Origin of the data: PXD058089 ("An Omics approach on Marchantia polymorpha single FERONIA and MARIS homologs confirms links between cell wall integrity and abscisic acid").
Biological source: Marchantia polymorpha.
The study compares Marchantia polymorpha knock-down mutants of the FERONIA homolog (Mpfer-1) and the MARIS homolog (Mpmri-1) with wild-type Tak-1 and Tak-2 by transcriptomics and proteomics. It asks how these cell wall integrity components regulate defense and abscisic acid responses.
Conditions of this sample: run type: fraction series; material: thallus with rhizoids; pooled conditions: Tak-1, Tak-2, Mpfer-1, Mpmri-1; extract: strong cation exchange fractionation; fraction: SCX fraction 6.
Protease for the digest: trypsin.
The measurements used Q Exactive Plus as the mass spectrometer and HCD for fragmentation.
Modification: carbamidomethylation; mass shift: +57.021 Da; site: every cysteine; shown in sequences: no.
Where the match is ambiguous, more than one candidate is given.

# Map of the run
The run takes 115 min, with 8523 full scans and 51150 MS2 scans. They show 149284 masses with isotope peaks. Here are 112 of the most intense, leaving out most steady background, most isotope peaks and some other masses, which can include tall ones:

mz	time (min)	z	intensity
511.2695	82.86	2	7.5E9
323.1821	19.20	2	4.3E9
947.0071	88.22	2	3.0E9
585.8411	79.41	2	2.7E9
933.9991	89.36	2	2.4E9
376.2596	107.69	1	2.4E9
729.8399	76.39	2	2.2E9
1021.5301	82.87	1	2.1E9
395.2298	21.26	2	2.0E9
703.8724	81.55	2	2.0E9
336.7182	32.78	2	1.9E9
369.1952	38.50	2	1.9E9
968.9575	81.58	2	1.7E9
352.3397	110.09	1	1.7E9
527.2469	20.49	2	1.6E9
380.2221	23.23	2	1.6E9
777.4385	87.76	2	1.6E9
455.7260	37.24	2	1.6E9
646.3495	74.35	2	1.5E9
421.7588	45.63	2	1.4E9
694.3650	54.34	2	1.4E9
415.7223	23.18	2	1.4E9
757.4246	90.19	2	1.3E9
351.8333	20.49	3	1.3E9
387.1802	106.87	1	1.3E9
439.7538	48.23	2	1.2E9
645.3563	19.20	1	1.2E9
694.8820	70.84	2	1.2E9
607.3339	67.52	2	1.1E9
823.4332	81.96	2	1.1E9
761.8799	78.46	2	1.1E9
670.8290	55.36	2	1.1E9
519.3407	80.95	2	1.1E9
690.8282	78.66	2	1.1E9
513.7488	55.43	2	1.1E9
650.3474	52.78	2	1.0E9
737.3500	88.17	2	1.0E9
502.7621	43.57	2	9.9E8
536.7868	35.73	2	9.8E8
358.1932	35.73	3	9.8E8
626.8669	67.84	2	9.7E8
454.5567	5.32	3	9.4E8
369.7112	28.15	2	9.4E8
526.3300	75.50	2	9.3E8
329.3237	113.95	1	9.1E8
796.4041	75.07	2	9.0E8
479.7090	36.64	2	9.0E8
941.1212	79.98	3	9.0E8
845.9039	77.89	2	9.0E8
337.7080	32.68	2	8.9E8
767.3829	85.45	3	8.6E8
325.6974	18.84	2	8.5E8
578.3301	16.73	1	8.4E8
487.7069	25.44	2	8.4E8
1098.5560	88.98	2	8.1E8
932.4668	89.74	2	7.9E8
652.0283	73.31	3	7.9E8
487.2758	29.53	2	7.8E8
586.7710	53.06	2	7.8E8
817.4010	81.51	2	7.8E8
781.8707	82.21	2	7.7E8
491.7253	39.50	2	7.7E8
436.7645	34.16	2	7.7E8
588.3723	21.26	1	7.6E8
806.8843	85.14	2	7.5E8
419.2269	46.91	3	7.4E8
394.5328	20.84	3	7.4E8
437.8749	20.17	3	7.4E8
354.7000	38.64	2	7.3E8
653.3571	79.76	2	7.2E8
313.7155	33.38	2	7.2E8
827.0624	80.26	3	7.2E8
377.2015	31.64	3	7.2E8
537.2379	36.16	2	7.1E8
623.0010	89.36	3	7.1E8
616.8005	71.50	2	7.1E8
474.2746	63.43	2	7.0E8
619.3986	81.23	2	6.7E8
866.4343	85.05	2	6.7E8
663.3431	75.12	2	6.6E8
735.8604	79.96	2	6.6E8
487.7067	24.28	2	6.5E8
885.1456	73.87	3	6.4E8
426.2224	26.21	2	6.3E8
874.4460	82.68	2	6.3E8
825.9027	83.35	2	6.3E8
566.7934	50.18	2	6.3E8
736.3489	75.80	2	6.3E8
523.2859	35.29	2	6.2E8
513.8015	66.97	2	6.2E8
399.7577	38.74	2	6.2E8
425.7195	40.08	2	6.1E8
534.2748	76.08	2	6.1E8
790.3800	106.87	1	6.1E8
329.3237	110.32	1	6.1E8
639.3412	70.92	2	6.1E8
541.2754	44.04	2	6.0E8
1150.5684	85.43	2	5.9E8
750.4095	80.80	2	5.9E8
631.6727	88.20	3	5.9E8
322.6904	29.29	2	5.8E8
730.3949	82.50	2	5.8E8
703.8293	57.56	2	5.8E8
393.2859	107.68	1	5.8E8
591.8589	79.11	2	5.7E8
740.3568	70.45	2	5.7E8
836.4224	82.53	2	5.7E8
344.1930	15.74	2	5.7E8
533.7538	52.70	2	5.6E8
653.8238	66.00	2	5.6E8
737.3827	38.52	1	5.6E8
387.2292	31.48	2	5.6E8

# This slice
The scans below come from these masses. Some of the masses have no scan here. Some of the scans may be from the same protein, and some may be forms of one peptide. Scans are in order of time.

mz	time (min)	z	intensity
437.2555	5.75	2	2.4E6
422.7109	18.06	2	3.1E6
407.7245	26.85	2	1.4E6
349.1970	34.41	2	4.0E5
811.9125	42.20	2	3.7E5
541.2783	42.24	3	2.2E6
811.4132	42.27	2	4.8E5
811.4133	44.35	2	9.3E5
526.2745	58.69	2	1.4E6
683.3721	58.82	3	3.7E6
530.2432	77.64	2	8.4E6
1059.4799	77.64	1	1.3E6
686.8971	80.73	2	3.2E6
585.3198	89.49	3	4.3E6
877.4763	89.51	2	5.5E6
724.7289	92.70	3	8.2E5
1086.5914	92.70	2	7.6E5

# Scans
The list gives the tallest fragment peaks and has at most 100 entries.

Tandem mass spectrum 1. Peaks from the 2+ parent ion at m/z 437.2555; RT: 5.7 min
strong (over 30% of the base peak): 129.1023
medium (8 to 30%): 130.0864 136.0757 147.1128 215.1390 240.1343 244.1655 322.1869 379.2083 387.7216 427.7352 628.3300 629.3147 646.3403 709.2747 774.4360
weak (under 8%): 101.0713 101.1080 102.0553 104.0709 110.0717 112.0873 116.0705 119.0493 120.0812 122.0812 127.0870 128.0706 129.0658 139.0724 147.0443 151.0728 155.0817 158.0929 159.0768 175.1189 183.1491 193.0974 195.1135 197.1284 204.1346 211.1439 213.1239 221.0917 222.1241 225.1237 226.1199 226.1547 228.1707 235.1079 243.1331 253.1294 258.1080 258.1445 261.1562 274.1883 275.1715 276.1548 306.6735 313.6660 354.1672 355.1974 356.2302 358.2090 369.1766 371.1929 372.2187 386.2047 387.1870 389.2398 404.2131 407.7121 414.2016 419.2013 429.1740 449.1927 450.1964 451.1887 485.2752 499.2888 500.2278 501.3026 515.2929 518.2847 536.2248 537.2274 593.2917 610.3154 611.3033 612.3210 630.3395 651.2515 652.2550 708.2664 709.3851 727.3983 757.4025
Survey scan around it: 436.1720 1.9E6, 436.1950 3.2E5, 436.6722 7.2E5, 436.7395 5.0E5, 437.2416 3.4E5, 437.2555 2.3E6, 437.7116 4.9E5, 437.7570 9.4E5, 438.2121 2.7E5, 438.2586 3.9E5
Peptide: VKQELEK - confident
From: Clp R domain-containing protein (AXG93_4368s1120, A0A176VZ33)
Fragment annotation:
m/z 129.1023: y1-H2O+
m/z 646.3403: y5+
m/z 387.7216: y6++
m/z 147.1128: y1+
m/z 629.3147: y5-NH3+
m/z 774.4360: y6+
m/z 628.3300: y5-H2O+
m/z 130.0864: y1-NH3+
m/z 379.2083: y6-NH3++
m/z 102.0553: imm(E)
m/z 258.1445: y2-H2O+
m/z 228.1707: b2+
m/z 389.2398: y3+
m/z 518.2847: y4+
m/z 276.1548: y2+
m/z 371.1929: internal QEL
m/z 356.2302: b3+
m/z 355.1974: b6-H2O++
m/z 386.2047: internal KQE
m/z 101.0713: imm(Q)
m/z 727.3983: b6+
m/z 499.2888: internal KQEL
m/z 211.1439: b2-NH3+
m/z 485.2752: b4+
m/z 101.1080: imm(K)
m/z 757.4025: y6-NH3+
m/z 709.3851: b6-H2O+

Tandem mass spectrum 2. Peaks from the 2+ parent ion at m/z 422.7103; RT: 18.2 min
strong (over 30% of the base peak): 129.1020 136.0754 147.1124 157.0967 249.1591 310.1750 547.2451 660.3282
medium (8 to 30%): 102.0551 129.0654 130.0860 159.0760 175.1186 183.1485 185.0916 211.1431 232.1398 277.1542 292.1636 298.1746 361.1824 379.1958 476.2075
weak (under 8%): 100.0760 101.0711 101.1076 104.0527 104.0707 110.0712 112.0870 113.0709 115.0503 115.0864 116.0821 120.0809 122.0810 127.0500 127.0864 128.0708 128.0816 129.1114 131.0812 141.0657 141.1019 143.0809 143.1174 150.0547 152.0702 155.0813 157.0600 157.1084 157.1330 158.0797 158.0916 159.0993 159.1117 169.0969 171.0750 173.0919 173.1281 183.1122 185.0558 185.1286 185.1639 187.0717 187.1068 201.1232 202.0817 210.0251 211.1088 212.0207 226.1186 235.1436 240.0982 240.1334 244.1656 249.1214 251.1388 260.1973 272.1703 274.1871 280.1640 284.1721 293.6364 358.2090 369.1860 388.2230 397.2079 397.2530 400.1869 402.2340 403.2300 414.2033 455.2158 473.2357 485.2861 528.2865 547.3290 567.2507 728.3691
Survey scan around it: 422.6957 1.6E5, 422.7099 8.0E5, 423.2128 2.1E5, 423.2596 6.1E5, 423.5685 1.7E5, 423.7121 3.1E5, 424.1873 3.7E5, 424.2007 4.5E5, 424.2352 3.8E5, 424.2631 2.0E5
Peptide: SPLADEGR - confident
From: Protein-serine/threonine kinase (Mp_3g24810, A0AAF6B4G9)
Fragment annotation:
m/z 547.2451: y5+
m/z 660.3282: y6+
m/z 157.0967: a2+
m/z 379.1958: y7++
m/z 175.1186: y1+
m/z 185.0916: b2+
m/z 361.1824: y3+
m/z 476.2075: y4+
m/z 232.1398: y2+
m/z 298.1746: b3+
m/z 102.0551: imm(E)
m/z 158.0916: y1-NH3+
m/z 112.0870: imm(R-NH3)
m/z 280.1640: b3-H2O+
m/z 157.1084: y1-H2O+
m/z 129.1114: imm(R)
m/z 397.2079: internal PLAD

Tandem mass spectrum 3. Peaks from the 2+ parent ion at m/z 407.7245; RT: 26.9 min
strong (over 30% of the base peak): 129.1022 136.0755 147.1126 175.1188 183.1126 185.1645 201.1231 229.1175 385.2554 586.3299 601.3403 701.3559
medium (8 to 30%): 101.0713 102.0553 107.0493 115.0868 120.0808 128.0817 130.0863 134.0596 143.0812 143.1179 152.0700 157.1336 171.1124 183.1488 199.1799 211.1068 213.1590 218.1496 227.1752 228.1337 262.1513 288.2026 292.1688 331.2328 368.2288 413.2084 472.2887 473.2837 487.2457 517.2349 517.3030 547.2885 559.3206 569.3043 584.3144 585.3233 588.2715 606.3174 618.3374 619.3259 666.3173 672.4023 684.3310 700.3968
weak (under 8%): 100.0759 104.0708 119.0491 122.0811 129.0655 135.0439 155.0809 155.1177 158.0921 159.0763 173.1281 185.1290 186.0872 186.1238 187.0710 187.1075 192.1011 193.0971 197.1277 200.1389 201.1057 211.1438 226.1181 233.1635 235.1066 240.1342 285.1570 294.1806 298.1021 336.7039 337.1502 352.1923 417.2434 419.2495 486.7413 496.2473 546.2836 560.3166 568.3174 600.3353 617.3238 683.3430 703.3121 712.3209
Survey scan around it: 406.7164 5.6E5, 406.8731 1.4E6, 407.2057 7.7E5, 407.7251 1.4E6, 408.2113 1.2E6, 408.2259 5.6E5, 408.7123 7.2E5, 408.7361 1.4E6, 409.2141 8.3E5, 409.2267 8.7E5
Peptide: LDNSPLR - probable
From: Protein kinase domain-containing protein (Mp_4g07920, A0AAF6B7K9)
Fragment annotation:
m/z 586.3299: y5+
m/z 701.3559: y6+
m/z 175.1188: y1+
m/z 201.1231: a2+
m/z 229.1175: b2+
m/z 385.2554: y3+
m/z 472.2887: y4+
m/z 684.3310: y6-NH3+
m/z 288.2026: y2+
m/z 569.3043: y5-NH3+
m/z 228.1337: y4-NH3++
m/z 211.1068: b2-H2O+
m/z 368.2288: y3-NH3+
m/z 683.3430: y6-H2O+
m/z 158.0921: y1-NH3+
m/z 285.1570: y5-NH3++
m/z 568.3174: y5-H2O+

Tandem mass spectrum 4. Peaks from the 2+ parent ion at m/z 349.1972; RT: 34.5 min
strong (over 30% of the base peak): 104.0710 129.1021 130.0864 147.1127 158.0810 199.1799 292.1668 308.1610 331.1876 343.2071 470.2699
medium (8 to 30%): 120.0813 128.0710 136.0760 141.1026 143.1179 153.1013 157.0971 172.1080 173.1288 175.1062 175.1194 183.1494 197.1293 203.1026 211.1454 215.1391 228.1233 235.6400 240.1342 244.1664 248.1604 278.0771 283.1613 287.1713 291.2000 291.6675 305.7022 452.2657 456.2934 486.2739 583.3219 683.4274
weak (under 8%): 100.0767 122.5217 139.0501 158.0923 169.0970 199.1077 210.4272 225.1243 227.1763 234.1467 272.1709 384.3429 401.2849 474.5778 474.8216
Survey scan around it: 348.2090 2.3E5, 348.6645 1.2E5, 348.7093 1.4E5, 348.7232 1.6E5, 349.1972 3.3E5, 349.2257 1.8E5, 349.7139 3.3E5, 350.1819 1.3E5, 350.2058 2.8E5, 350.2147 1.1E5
Peptide: no reliable match

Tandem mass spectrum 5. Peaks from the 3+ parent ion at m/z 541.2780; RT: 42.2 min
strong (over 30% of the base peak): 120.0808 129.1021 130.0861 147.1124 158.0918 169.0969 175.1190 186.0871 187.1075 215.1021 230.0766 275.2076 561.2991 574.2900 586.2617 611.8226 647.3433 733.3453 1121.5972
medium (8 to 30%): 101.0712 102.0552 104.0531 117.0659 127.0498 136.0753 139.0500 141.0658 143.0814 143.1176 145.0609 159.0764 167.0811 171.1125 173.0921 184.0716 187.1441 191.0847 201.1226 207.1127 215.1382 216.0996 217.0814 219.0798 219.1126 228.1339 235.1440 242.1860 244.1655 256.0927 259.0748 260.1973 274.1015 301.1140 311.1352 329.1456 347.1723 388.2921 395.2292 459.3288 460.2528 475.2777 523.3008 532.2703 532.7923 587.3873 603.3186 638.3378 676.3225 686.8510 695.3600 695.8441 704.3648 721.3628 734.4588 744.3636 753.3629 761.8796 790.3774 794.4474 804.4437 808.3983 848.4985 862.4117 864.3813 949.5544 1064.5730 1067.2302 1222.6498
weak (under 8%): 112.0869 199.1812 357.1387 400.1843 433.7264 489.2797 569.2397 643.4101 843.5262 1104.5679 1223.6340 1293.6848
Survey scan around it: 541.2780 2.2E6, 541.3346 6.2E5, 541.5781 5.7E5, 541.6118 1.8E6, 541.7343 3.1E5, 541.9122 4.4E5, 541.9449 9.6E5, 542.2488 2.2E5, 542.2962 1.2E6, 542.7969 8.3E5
Peptide: VDNATGDTNFQALKK - confident
From: Clp R domain-containing protein (AXG93_4368s1120, A0A176VZ33)
Fragment annotation:
m/z 129.1021: y1-H2O+
m/z 147.1124: y1+
m/z 611.8226: y11++
m/z 120.0808: imm(F)
m/z 215.1021: b2+
m/z 187.1075: a2+
m/z 1121.5972: y10+
m/z 230.0766: internal DN
m/z 561.2991: y10++
m/z 158.0918: internal NA-CO
m/z 130.0861: y1-NH3+
m/z 647.3433: y12++
m/z 275.2076: y2+
m/z 186.0871: internal NA
m/z 459.3288: y4+
m/z 1222.6498: y11+
m/z 949.5544: y8+
m/z 761.8796: y14++
m/z 460.2528: internal FQAL
m/z 734.4588: y6+
m/z 388.2921: y3+
m/z 1064.5730: y9+
m/z 704.3648: y13++
m/z 475.2777: y8++
m/z 101.0712: imm(Q)
m/z 753.3629: y14-NH3++
m/z 301.1140: internal DNA
m/z 329.1456: b3+
m/z 848.4985: y7+
m/z 159.0764: internal TG
m/z 587.3873: y5+
m/z 173.0921: internal AT
m/z 141.0658: internal TG-H2O
m/z 242.1860: internal LK
m/z 638.3378: y12-H2O++
m/z 603.3186: y11-NH3++
m/z 274.1015: internal TGD
m/z 256.0927: internal TGD-H2O
m/z 347.1723: internal FQA
m/z 532.7923: y9++
m/z 695.3600: y13-H2O++
m/z 217.0814: internal DT
m/z 695.8441: y13-NH3++
m/z 216.0996: internal TN
m/z 311.1352: b3-H2O+
m/z 400.1843: b4+
m/z 1293.6848: y12+
m/z 1104.5679: y10-NH3+

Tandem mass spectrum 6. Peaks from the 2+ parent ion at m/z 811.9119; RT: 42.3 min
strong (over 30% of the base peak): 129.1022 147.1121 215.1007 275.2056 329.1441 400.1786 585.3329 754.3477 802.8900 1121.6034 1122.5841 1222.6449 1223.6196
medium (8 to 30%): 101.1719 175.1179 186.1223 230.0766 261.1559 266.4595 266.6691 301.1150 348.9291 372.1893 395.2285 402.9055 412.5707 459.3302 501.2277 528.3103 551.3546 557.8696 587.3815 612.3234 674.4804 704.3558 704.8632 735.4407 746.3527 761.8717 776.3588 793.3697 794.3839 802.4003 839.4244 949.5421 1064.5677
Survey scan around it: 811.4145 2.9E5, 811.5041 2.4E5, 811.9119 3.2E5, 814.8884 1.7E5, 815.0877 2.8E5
Peptide: VDNATGDTNFQALKK via the M+1 peak - confident
From: Clp R domain-containing protein (AXG93_4368s1120, A0A176VZ33)
Fragment annotation:
m/z 1222.6449: y11+
m/z 1121.6034: y10+
m/z 129.1022: y1-H2O+
m/z 329.1441: b3+
m/z 802.8900: precursor-NH3++
m/z 147.1121: y1+
m/z 275.2056: y2+
m/z 400.1786: b4+
m/z 215.1007: b2+
m/z 704.8632: y13++ 13C
m/z 802.4003: precursor-H2O++
m/z 301.1150: internal DNA
m/z 1064.5677: y9+
m/z 949.5421: y8+
m/z 459.3302: y4+
m/z 704.3558: y13++
m/z 501.2277: b5+
m/z 761.8717: y14++
m/z 587.3815: y5+
m/z 230.0766: internal DN

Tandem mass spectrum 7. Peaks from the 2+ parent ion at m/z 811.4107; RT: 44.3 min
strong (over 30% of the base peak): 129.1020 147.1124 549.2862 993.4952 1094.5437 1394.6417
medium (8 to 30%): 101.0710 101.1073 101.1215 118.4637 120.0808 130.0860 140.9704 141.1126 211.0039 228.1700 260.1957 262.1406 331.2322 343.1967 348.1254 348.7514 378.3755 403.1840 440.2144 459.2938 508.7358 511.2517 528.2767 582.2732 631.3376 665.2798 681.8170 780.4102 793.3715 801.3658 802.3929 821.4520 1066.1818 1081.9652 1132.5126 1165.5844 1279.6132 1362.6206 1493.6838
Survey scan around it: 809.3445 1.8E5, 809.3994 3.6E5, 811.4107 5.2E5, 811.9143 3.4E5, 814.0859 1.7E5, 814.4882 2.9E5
Peptide: KVDNATGDTNFQALK - confident
From: Clp R domain-containing protein (AXG93_4368s1120, A0A176VZ33)
Fragment annotation:
m/z 129.1020: y1-H2O+
m/z 1094.5437: y10+
m/z 147.1124: y1+
m/z 1394.6417: y13+
m/z 993.4952: y9+
m/z 802.3929: precursor-H2O++
m/z 343.1967: b3+
m/z 1165.5844: y11+
m/z 681.8170: b13++
m/z 821.4520: y7+
m/z 260.1957: y2+
m/z 1362.6206: b13+
m/z 1279.6132: y12+
m/z 331.2322: y3+
m/z 440.2144: b4-NH3+
m/z 130.0860: y1-NH3+
m/z 528.2767: b5+
m/z 101.0710: imm(Q)
m/z 101.1073: a1+
m/z 801.3658: b8+
m/z 120.0808: imm(F)
m/z 228.1700: b2+
m/z 582.2732: b11++
m/z 459.2938: y4+
m/z 508.7358: b10++
m/z 511.2517: b5-NH3+

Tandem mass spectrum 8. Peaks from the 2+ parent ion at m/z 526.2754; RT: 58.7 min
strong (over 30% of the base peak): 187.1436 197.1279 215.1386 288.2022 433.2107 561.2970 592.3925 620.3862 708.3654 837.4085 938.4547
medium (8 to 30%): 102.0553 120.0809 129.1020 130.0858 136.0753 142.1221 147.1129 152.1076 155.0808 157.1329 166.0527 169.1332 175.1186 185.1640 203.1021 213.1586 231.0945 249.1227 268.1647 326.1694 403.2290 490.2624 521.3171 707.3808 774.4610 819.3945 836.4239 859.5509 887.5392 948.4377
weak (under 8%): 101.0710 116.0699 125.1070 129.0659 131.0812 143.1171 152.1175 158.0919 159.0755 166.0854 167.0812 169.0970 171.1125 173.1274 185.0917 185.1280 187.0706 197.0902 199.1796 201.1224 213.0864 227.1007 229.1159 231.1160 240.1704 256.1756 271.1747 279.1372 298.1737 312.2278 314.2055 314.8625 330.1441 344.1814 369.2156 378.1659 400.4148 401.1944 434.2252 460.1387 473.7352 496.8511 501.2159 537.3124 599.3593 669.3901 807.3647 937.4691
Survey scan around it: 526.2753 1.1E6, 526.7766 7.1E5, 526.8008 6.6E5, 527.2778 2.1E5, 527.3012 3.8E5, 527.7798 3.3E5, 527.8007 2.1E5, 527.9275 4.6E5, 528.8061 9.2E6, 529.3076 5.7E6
Peptide: LTEFASDLR - confident
From: Protein kinase domain-containing protein (Mp_4g07920, A0AAF6B7K9)
Fragment annotation:
m/z 837.4085: y7+
m/z 288.2022: y2+
m/z 708.3654: y6+
m/z 187.1436: a2+
m/z 561.2970: y5+
m/z 215.1386: b2+
m/z 197.1279: b2-H2O+
m/z 938.4547: y8+
m/z 326.1694: b3-H2O+
m/z 120.0809: imm(F)
m/z 490.2624: y4+
m/z 175.1186: y1+
m/z 102.0553: imm(E)
m/z 819.3945: y7-H2O+
m/z 403.2290: y3+
m/z 344.1814: b3+
m/z 271.1747: y2-NH3+
m/z 131.0812: internal AS-CO
m/z 201.1224: internal DL-CO
m/z 159.0755: internal AS
m/z 158.0919: y1-NH3+
m/z 229.1159: internal DL
m/z 378.1659: internal TEF

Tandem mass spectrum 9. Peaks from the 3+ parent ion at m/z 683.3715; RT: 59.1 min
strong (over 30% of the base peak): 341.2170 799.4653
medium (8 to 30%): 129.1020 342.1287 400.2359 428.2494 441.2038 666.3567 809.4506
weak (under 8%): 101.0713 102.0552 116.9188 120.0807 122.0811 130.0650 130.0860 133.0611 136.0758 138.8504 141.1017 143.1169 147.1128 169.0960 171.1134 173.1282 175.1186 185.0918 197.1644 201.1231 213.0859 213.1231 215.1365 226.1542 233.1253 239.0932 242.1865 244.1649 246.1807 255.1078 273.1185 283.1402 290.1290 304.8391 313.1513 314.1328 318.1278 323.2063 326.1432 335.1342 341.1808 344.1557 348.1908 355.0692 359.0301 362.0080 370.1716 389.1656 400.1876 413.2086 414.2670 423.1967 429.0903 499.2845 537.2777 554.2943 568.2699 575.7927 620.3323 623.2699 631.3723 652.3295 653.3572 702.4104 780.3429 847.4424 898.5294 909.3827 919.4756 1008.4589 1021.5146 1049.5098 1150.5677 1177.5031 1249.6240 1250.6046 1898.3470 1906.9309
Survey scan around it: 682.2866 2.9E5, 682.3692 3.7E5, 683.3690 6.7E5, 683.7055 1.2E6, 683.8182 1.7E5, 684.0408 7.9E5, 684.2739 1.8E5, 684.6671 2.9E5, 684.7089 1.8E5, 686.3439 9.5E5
Peptide: KIPSQSPAPDEVPANSALVK - probable
From: Clp R domain-containing protein (AXG93_4368s1120, A0A176VZ33)
Fragment annotation:
m/z 799.4653: y8+
m/z 400.2359: y8++
m/z 129.1020: y1-H2O+
m/z 809.4506: b8+
m/z 342.1287: internal PDE
m/z 1150.5677: b11+
m/z 554.2943: internal PANSAL
m/z 147.1128: y1+
m/z 344.1557: internal ANSA
m/z 1249.6240: b12+
m/z 631.3723: y6+
m/z 702.4104: y7+
m/z 898.5294: y9+
m/z 130.0860: y1-NH3+
m/z 242.1865: b2+
m/z 568.2699: internal PSQSPA
m/z 283.1402: internal PAN
m/z 102.0552: imm(E)
m/z 101.0713: imm(Q)
m/z 246.1807: y2+
m/z 1021.5146: b10+
m/z 575.7927: b11++
m/z 255.1078: internal ANS-H2O
m/z 370.1716: internal PANS
m/z 620.3323: y12++
m/z 313.1513: internal PSQ
m/z 273.1185: internal ANS

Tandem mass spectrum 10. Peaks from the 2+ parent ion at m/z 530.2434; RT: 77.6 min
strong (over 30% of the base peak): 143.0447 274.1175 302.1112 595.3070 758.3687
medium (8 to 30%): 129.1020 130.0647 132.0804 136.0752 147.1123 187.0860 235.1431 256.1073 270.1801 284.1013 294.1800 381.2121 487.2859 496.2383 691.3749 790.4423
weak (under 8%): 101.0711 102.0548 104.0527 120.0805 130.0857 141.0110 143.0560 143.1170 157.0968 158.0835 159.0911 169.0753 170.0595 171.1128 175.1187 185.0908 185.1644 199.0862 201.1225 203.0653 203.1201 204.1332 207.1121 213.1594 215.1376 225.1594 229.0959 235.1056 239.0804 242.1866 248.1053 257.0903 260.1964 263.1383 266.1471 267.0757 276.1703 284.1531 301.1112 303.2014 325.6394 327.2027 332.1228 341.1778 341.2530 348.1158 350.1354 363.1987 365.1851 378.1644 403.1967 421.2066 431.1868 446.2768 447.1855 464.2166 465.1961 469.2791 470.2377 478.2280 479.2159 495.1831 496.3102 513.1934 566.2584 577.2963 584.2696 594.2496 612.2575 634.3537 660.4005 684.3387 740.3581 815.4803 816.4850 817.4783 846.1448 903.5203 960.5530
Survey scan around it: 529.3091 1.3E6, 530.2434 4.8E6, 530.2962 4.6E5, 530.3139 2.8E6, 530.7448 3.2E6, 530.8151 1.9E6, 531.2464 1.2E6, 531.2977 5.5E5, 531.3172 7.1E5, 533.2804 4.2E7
Peptide: DWYVDSFK - confident
From: Protein-serine/threonine kinase (Mp_3g24810, A0AAF6B4G9)
Fragment annotation:
m/z 274.1175: a2+
m/z 758.3687: y6+
m/z 302.1112: b2+
m/z 595.3070: y5+
m/z 496.2383: y4+
m/z 284.1013: b2-H2O+
m/z 381.2121: y3+
m/z 136.0752: imm(Y)
m/z 147.1123: y1+
m/z 294.1800: y2+
m/z 129.1020: y1-H2O+
m/z 235.1431: internal YV-CO
m/z 120.0805: imm(F)
m/z 159.0911: imm(W)
m/z 263.1383: internal YV
m/z 378.1644: internal YVD
m/z 465.1961: internal YVDS
m/z 130.0857: y1-NH3+
m/z 740.3581: y6-H2O+
m/z 203.0653: internal DS
m/z 478.2280: y4-H2O+
m/z 332.1228: internal DSF-H2O
m/z 235.1056: internal SF
m/z 464.2166: y7-NH3++
m/z 276.1703: y2-H2O+
m/z 350.1354: internal DSF
m/z 577.2963: y5-H2O+
m/z 479.2159: y4-NH3+
m/z 207.1121: internal SF-CO
m/z 363.1987: y3-H2O+

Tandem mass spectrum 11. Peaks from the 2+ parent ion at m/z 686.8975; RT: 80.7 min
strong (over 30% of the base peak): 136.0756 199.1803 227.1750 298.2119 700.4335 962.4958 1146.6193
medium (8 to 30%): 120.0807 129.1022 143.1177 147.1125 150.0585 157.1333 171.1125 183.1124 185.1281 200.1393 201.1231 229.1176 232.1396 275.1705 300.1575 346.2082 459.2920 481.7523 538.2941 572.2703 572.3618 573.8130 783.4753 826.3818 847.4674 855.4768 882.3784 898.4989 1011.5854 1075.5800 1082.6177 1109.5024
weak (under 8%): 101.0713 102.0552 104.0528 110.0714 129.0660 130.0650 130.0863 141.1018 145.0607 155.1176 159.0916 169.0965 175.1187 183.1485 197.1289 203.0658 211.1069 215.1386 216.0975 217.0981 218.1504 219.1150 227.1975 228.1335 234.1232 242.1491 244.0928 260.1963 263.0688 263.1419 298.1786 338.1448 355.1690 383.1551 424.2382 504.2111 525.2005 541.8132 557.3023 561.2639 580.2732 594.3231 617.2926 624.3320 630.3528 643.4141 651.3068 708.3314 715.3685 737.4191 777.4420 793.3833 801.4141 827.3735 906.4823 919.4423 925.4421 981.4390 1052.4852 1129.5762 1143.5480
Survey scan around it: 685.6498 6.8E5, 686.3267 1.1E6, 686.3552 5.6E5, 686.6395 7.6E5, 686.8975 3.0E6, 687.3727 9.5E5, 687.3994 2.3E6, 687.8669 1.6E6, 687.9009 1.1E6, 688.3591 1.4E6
Peptide: LIALDM[Oxidation]GALIAGAK - confident
From: Clp R domain-containing protein (AXG93_4368s1120, A0A176VZ33)
Fragment annotation:
m/z 199.1803: a2+
m/z 227.1750: b2+
m/z 298.2119: b3+
m/z 962.4958: y10+
m/z 1146.6193: y12+
m/z 700.4335: y8+
m/z 1082.6177: y12-CH4SO+
m/z 201.1231: y2-NH3+
m/z 346.2082: y4+
m/z 898.4989: y10-CH4SO+
m/z 157.1333: internal IA-CO
m/z 1075.5800: y11+
m/z 147.1125: y1+
m/z 847.4674: y9+
m/z 129.1022: y1-H2O+
m/z 185.1281: internal IA
m/z 275.1705: y3+
m/z 200.1393: y2-H2O+
m/z 459.2920: y5+
m/z 573.8130: y12++
m/z 1011.5854: y11-CH4SO+
m/z 300.1575: internal ALD
m/z 481.7523: y10++
m/z 229.1176: internal LD
m/z 783.4753: y9-CH4SO+
m/z 538.2941: y11++
m/z 737.4191: b8-CH4SO+
m/z 130.0863: y1-NH3+
m/z 263.0688: internal DM[Oxidation]
m/z 101.0713: internal GA-CO
m/z 242.1491: internal GAL
m/z 801.4141: b8+
m/z 541.8132: y12-CH4SO++
m/z 643.4141: y7+
m/z 104.0528: imm(M)
m/z 218.1504: y2+
m/z 630.3528: y13++
m/z 129.0660: internal GA
m/z 424.2382: y9++

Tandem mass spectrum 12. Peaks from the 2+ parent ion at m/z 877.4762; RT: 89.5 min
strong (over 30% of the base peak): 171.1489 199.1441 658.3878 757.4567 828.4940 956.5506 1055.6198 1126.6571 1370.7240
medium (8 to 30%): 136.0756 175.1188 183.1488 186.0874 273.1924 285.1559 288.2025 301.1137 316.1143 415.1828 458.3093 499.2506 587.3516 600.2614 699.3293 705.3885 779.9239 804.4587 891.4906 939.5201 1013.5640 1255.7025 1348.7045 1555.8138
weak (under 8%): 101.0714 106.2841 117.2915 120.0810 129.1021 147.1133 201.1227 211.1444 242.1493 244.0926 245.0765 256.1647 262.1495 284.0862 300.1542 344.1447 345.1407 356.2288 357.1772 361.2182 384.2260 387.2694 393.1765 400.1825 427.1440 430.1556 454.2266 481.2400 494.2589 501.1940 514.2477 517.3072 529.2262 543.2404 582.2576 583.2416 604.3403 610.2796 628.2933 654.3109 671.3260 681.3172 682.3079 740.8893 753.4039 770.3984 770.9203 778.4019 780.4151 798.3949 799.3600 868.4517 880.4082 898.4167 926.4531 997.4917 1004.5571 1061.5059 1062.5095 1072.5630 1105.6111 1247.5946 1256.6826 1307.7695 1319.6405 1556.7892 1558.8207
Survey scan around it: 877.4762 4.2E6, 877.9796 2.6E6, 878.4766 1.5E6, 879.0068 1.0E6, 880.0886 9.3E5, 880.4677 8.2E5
Peptide: VVGQDEAVQAVAEAVLR - confident
From: Clp R domain-containing protein (AXG93_4368s1120, A0A176VZ33)
Fragment annotation:
m/z 956.5506: y9+
m/z 1055.6198: y10+
m/z 828.4940: y8+
m/z 1126.6571: y11+
m/z 658.3878: y6+
m/z 171.1489: a2+
m/z 1370.7240: y13+
m/z 757.4567: y7+
m/z 199.1441: b2+
m/z 1555.8138: y15+
m/z 1255.7025: y12+
m/z 699.3293: b7+
m/z 587.3516: y5+
m/z 175.1188: y1+
m/z 458.3093: y4+
m/z 301.1137: internal GQD
m/z 288.2025: y2+
m/z 316.1143: internal DEA
m/z 186.0874: internal GQ
m/z 415.1828: internal DEAV
m/z 499.2506: b5+
m/z 939.5201: y9-NH3+
m/z 285.1559: internal VGQ
m/z 400.1825: internal VGQD
m/z 387.2694: y3+
m/z 997.4917: b10+
m/z 384.2260: b4+
m/z 101.0714: imm(Q)
m/z 798.3949: b8+
m/z 244.0926: internal QD
m/z 430.1556: internal GQDE
m/z 245.0765: internal DE
m/z 740.8893: y14-H2O++
m/z 682.3079: b7-NH3+
m/z 681.3172: b7-H2O+
m/z 256.1647: b3+
m/z 610.2796: b6-H2O+
m/z 356.2288: a4+
m/z 778.4019: y15++
m/z 770.3984: a8+
m/z 481.2400: b5-H2O+
m/z 926.4531: b9+
m/z 300.1542: internal EAV
m/z 242.1493: internal AVA
m/z 628.2933: b6+

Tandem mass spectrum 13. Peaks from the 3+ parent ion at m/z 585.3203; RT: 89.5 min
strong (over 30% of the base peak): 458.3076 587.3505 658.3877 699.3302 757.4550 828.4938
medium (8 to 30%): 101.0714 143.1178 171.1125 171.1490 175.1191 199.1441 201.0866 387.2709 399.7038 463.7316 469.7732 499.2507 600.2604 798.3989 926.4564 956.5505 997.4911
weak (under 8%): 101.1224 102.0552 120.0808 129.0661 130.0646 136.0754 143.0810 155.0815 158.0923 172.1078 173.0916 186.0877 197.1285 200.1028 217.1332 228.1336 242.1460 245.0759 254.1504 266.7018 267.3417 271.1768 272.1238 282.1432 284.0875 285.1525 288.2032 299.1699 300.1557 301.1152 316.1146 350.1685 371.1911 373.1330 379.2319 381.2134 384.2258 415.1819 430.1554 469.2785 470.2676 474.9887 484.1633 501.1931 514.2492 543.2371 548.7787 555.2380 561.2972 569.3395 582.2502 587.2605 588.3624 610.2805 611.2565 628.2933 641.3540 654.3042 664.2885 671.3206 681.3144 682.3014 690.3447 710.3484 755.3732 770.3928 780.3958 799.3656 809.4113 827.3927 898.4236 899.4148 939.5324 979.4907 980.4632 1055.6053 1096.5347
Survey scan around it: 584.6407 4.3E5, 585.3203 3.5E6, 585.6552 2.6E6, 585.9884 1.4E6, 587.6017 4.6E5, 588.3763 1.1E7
Same neutral mass as scan 12, in a different charge state and at about the same time. Shared peaks include that scan's y2+, y3+, y4+, y5+, y6+, y7+, y8+ and y9+.
Peptide: VVGQDEAVQAVAEAVLR - confident
From: Clp R domain-containing protein (AXG93_4368s1120, A0A176VZ33)
Fragment annotation:
m/z 658.3877: y6+
m/z 587.3505: y5+
m/z 757.4550: y7+
m/z 828.4938: y8+
m/z 699.3302: b7+
m/z 458.3076: y4+
m/z 171.1490: a2+
m/z 101.0714: imm(Q)
m/z 499.2507: b5+
m/z 956.5505: y9+
m/z 798.3989: b8+
m/z 199.1441: b2+
m/z 175.1191: y1+
m/z 997.4911: b10+
m/z 171.1125: internal AV
m/z 143.1178: internal AV-CO
m/z 926.4564: b9+
m/z 469.7732: y9-H2O++
m/z 201.0866: internal EA
m/z 387.2709: y3+
m/z 415.1819: internal DEAV
m/z 288.2032: y2+
m/z 628.2933: b6+
m/z 939.5324: y9-NH3+
m/z 316.1146: internal DEA
m/z 682.3014: b7-NH3+
m/z 681.3144: b7-H2O+
m/z 228.1336: internal VQ
m/z 300.1557: internal EAV
m/z 200.1028: internal QA
m/z 299.1699: internal AVQ
m/z 271.1768: y2-NH3+
m/z 102.0552: imm(E)
m/z 186.0877: internal GQ
m/z 245.0759: internal DE
m/z 173.0916: internal EA-CO
m/z 384.2258: b4+
m/z 371.1911: internal AVAE
m/z 569.3395: y5-H2O+
m/z 282.1432: internal EAV-H2O
m/z 272.1238: internal AEA
m/z 301.1152: internal GQD
m/z 430.1554: internal GQDE
m/z 610.2805: b6-H2O+
m/z 470.2676: y9-NH3++
m/z 172.1078: internal QA-CO
m/z 980.4632: b10-NH3+
m/z 379.2319: y7++
m/z 373.1330: internal QDE
m/z 158.0923: y1-NH3+
m/z 979.4907: b10-H2O+

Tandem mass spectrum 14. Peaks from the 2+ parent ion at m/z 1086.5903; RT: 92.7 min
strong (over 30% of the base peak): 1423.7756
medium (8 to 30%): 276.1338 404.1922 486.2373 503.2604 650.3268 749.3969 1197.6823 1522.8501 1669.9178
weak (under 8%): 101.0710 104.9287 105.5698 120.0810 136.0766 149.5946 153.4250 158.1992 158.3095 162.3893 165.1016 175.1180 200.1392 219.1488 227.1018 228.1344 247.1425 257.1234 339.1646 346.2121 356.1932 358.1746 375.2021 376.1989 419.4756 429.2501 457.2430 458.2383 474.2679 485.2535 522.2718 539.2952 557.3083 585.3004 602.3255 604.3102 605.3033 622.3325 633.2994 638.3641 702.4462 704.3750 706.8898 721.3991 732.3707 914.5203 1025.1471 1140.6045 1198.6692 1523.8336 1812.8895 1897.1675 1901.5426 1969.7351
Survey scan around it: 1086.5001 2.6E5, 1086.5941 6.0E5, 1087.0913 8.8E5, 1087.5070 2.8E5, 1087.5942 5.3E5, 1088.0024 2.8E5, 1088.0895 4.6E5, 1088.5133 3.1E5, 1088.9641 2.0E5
Peptide: FQQVFVPEPSVPDTISILR - confident
From: Clp R domain-containing protein (AXG93_4368s1120, A0A176VZ33)
Fragment annotation:
m/z 1423.7756: y13+
m/z 1197.6823: y11+
m/z 404.1922: b3+
m/z 276.1338: b2+
m/z 503.2604: b4+
m/z 650.3268: b5+
m/z 1522.8501: y14+
m/z 1669.9178: y15+
m/z 749.3969: b6+
m/z 486.2373: b4-NH3+
m/z 120.0810: imm(F)
m/z 375.2021: internal QVF
m/z 702.4462: y6+
m/z 257.1234: internal QQ
m/z 247.1425: internal VF
m/z 914.5203: y8+
m/z 732.3707: b6-NH3+
m/z 101.0710: imm(Q)
m/z 474.2679: internal QVFV
m/z 228.1344: internal QV
m/z 200.1392: internal QV-CO
m/z 175.1180: y1+
m/z 622.3325: a5+
m/z 633.2994: b5-NH3+
m/z 721.3991: a6+
m/z 346.2121: internal VFV
m/z 219.1488: internal VF-CO
m/z 376.1989: a3+
m/z 356.1932: internal QQV
m/z 485.2535: b4-H2O+
m/z 227.1018: internal PE

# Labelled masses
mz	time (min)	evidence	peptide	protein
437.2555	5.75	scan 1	VKQELEK	Clp R domain-containing protein (A0A176VZ33)
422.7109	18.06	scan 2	SPLADEGR	Protein-serine/threonine kinase (A0AAF6B4G9)
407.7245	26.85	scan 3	LDNSPLR	Protein kinase domain-containing protein (A0AAF6B7K9)
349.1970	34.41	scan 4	unlabelled	-
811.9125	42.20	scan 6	VDNATGDTNFQALKK via the M+1 peak	Clp R domain-containing protein (A0A176VZ33)
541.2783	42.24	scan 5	VDNATGDTNFQALKK	Clp R domain-containing protein (A0A176VZ33)
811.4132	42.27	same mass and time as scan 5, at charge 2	VDNATGDTNFQALKK	Clp R domain-containing protein (A0A176VZ33)
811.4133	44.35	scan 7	KVDNATGDTNFQALK	Clp R domain-containing protein (A0A176VZ33)
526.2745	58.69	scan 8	LTEFASDLR	Protein kinase domain-containing protein (A0AAF6B7K9)
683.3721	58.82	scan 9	KIPSQSPAPDEVPANSALVK	Clp R domain-containing protein (A0A176VZ33)
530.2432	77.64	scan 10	DWYVDSFK	Protein-serine/threonine kinase (A0AAF6B4G9)
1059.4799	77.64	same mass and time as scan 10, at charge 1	DWYVDSFK	Protein-serine/threonine kinase (A0AAF6B4G9)
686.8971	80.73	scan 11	LIALDM[Oxidation]GALIAGAK	Clp R domain-containing protein (A0A176VZ33)
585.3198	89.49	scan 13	VVGQDEAVQAVAEAVLR	Clp R domain-containing protein (A0A176VZ33)
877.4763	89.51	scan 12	VVGQDEAVQAVAEAVLR	Clp R domain-containing protein (A0A176VZ33)
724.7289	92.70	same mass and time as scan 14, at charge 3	FQQVFVPEPSVPDTISILR	Clp R domain-containing protein (A0A176VZ33)
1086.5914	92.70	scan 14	FQQVFVPEPSVPDTISILR	Clp R domain-containing protein (A0A176VZ33)

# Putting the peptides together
- Scans 1, 5, 6, 7, 9, 11, 12, 13 and 14: 7 peptides of Clp R domain-containing protein (AXG93_4368s1120, A0A176VZ33). These scans cover residues 72-91, 137-143, 151-166, 238-251, 334-352 and 570-586 of its 913 residues.
- Scans 2 and 10: 2 peptides of Protein-serine/threonine kinase (Mp_3g24810, A0AAF6B4G9). These scans cover residues 94-101 and 313-320 of its 377 residues.
- Scans 3 and 8: 2 peptides of Protein kinase domain-containing protein (Mp_4g07920, A0AAF6B7K9). These scans cover residues 186-192 and 356-364 of its 944 residues.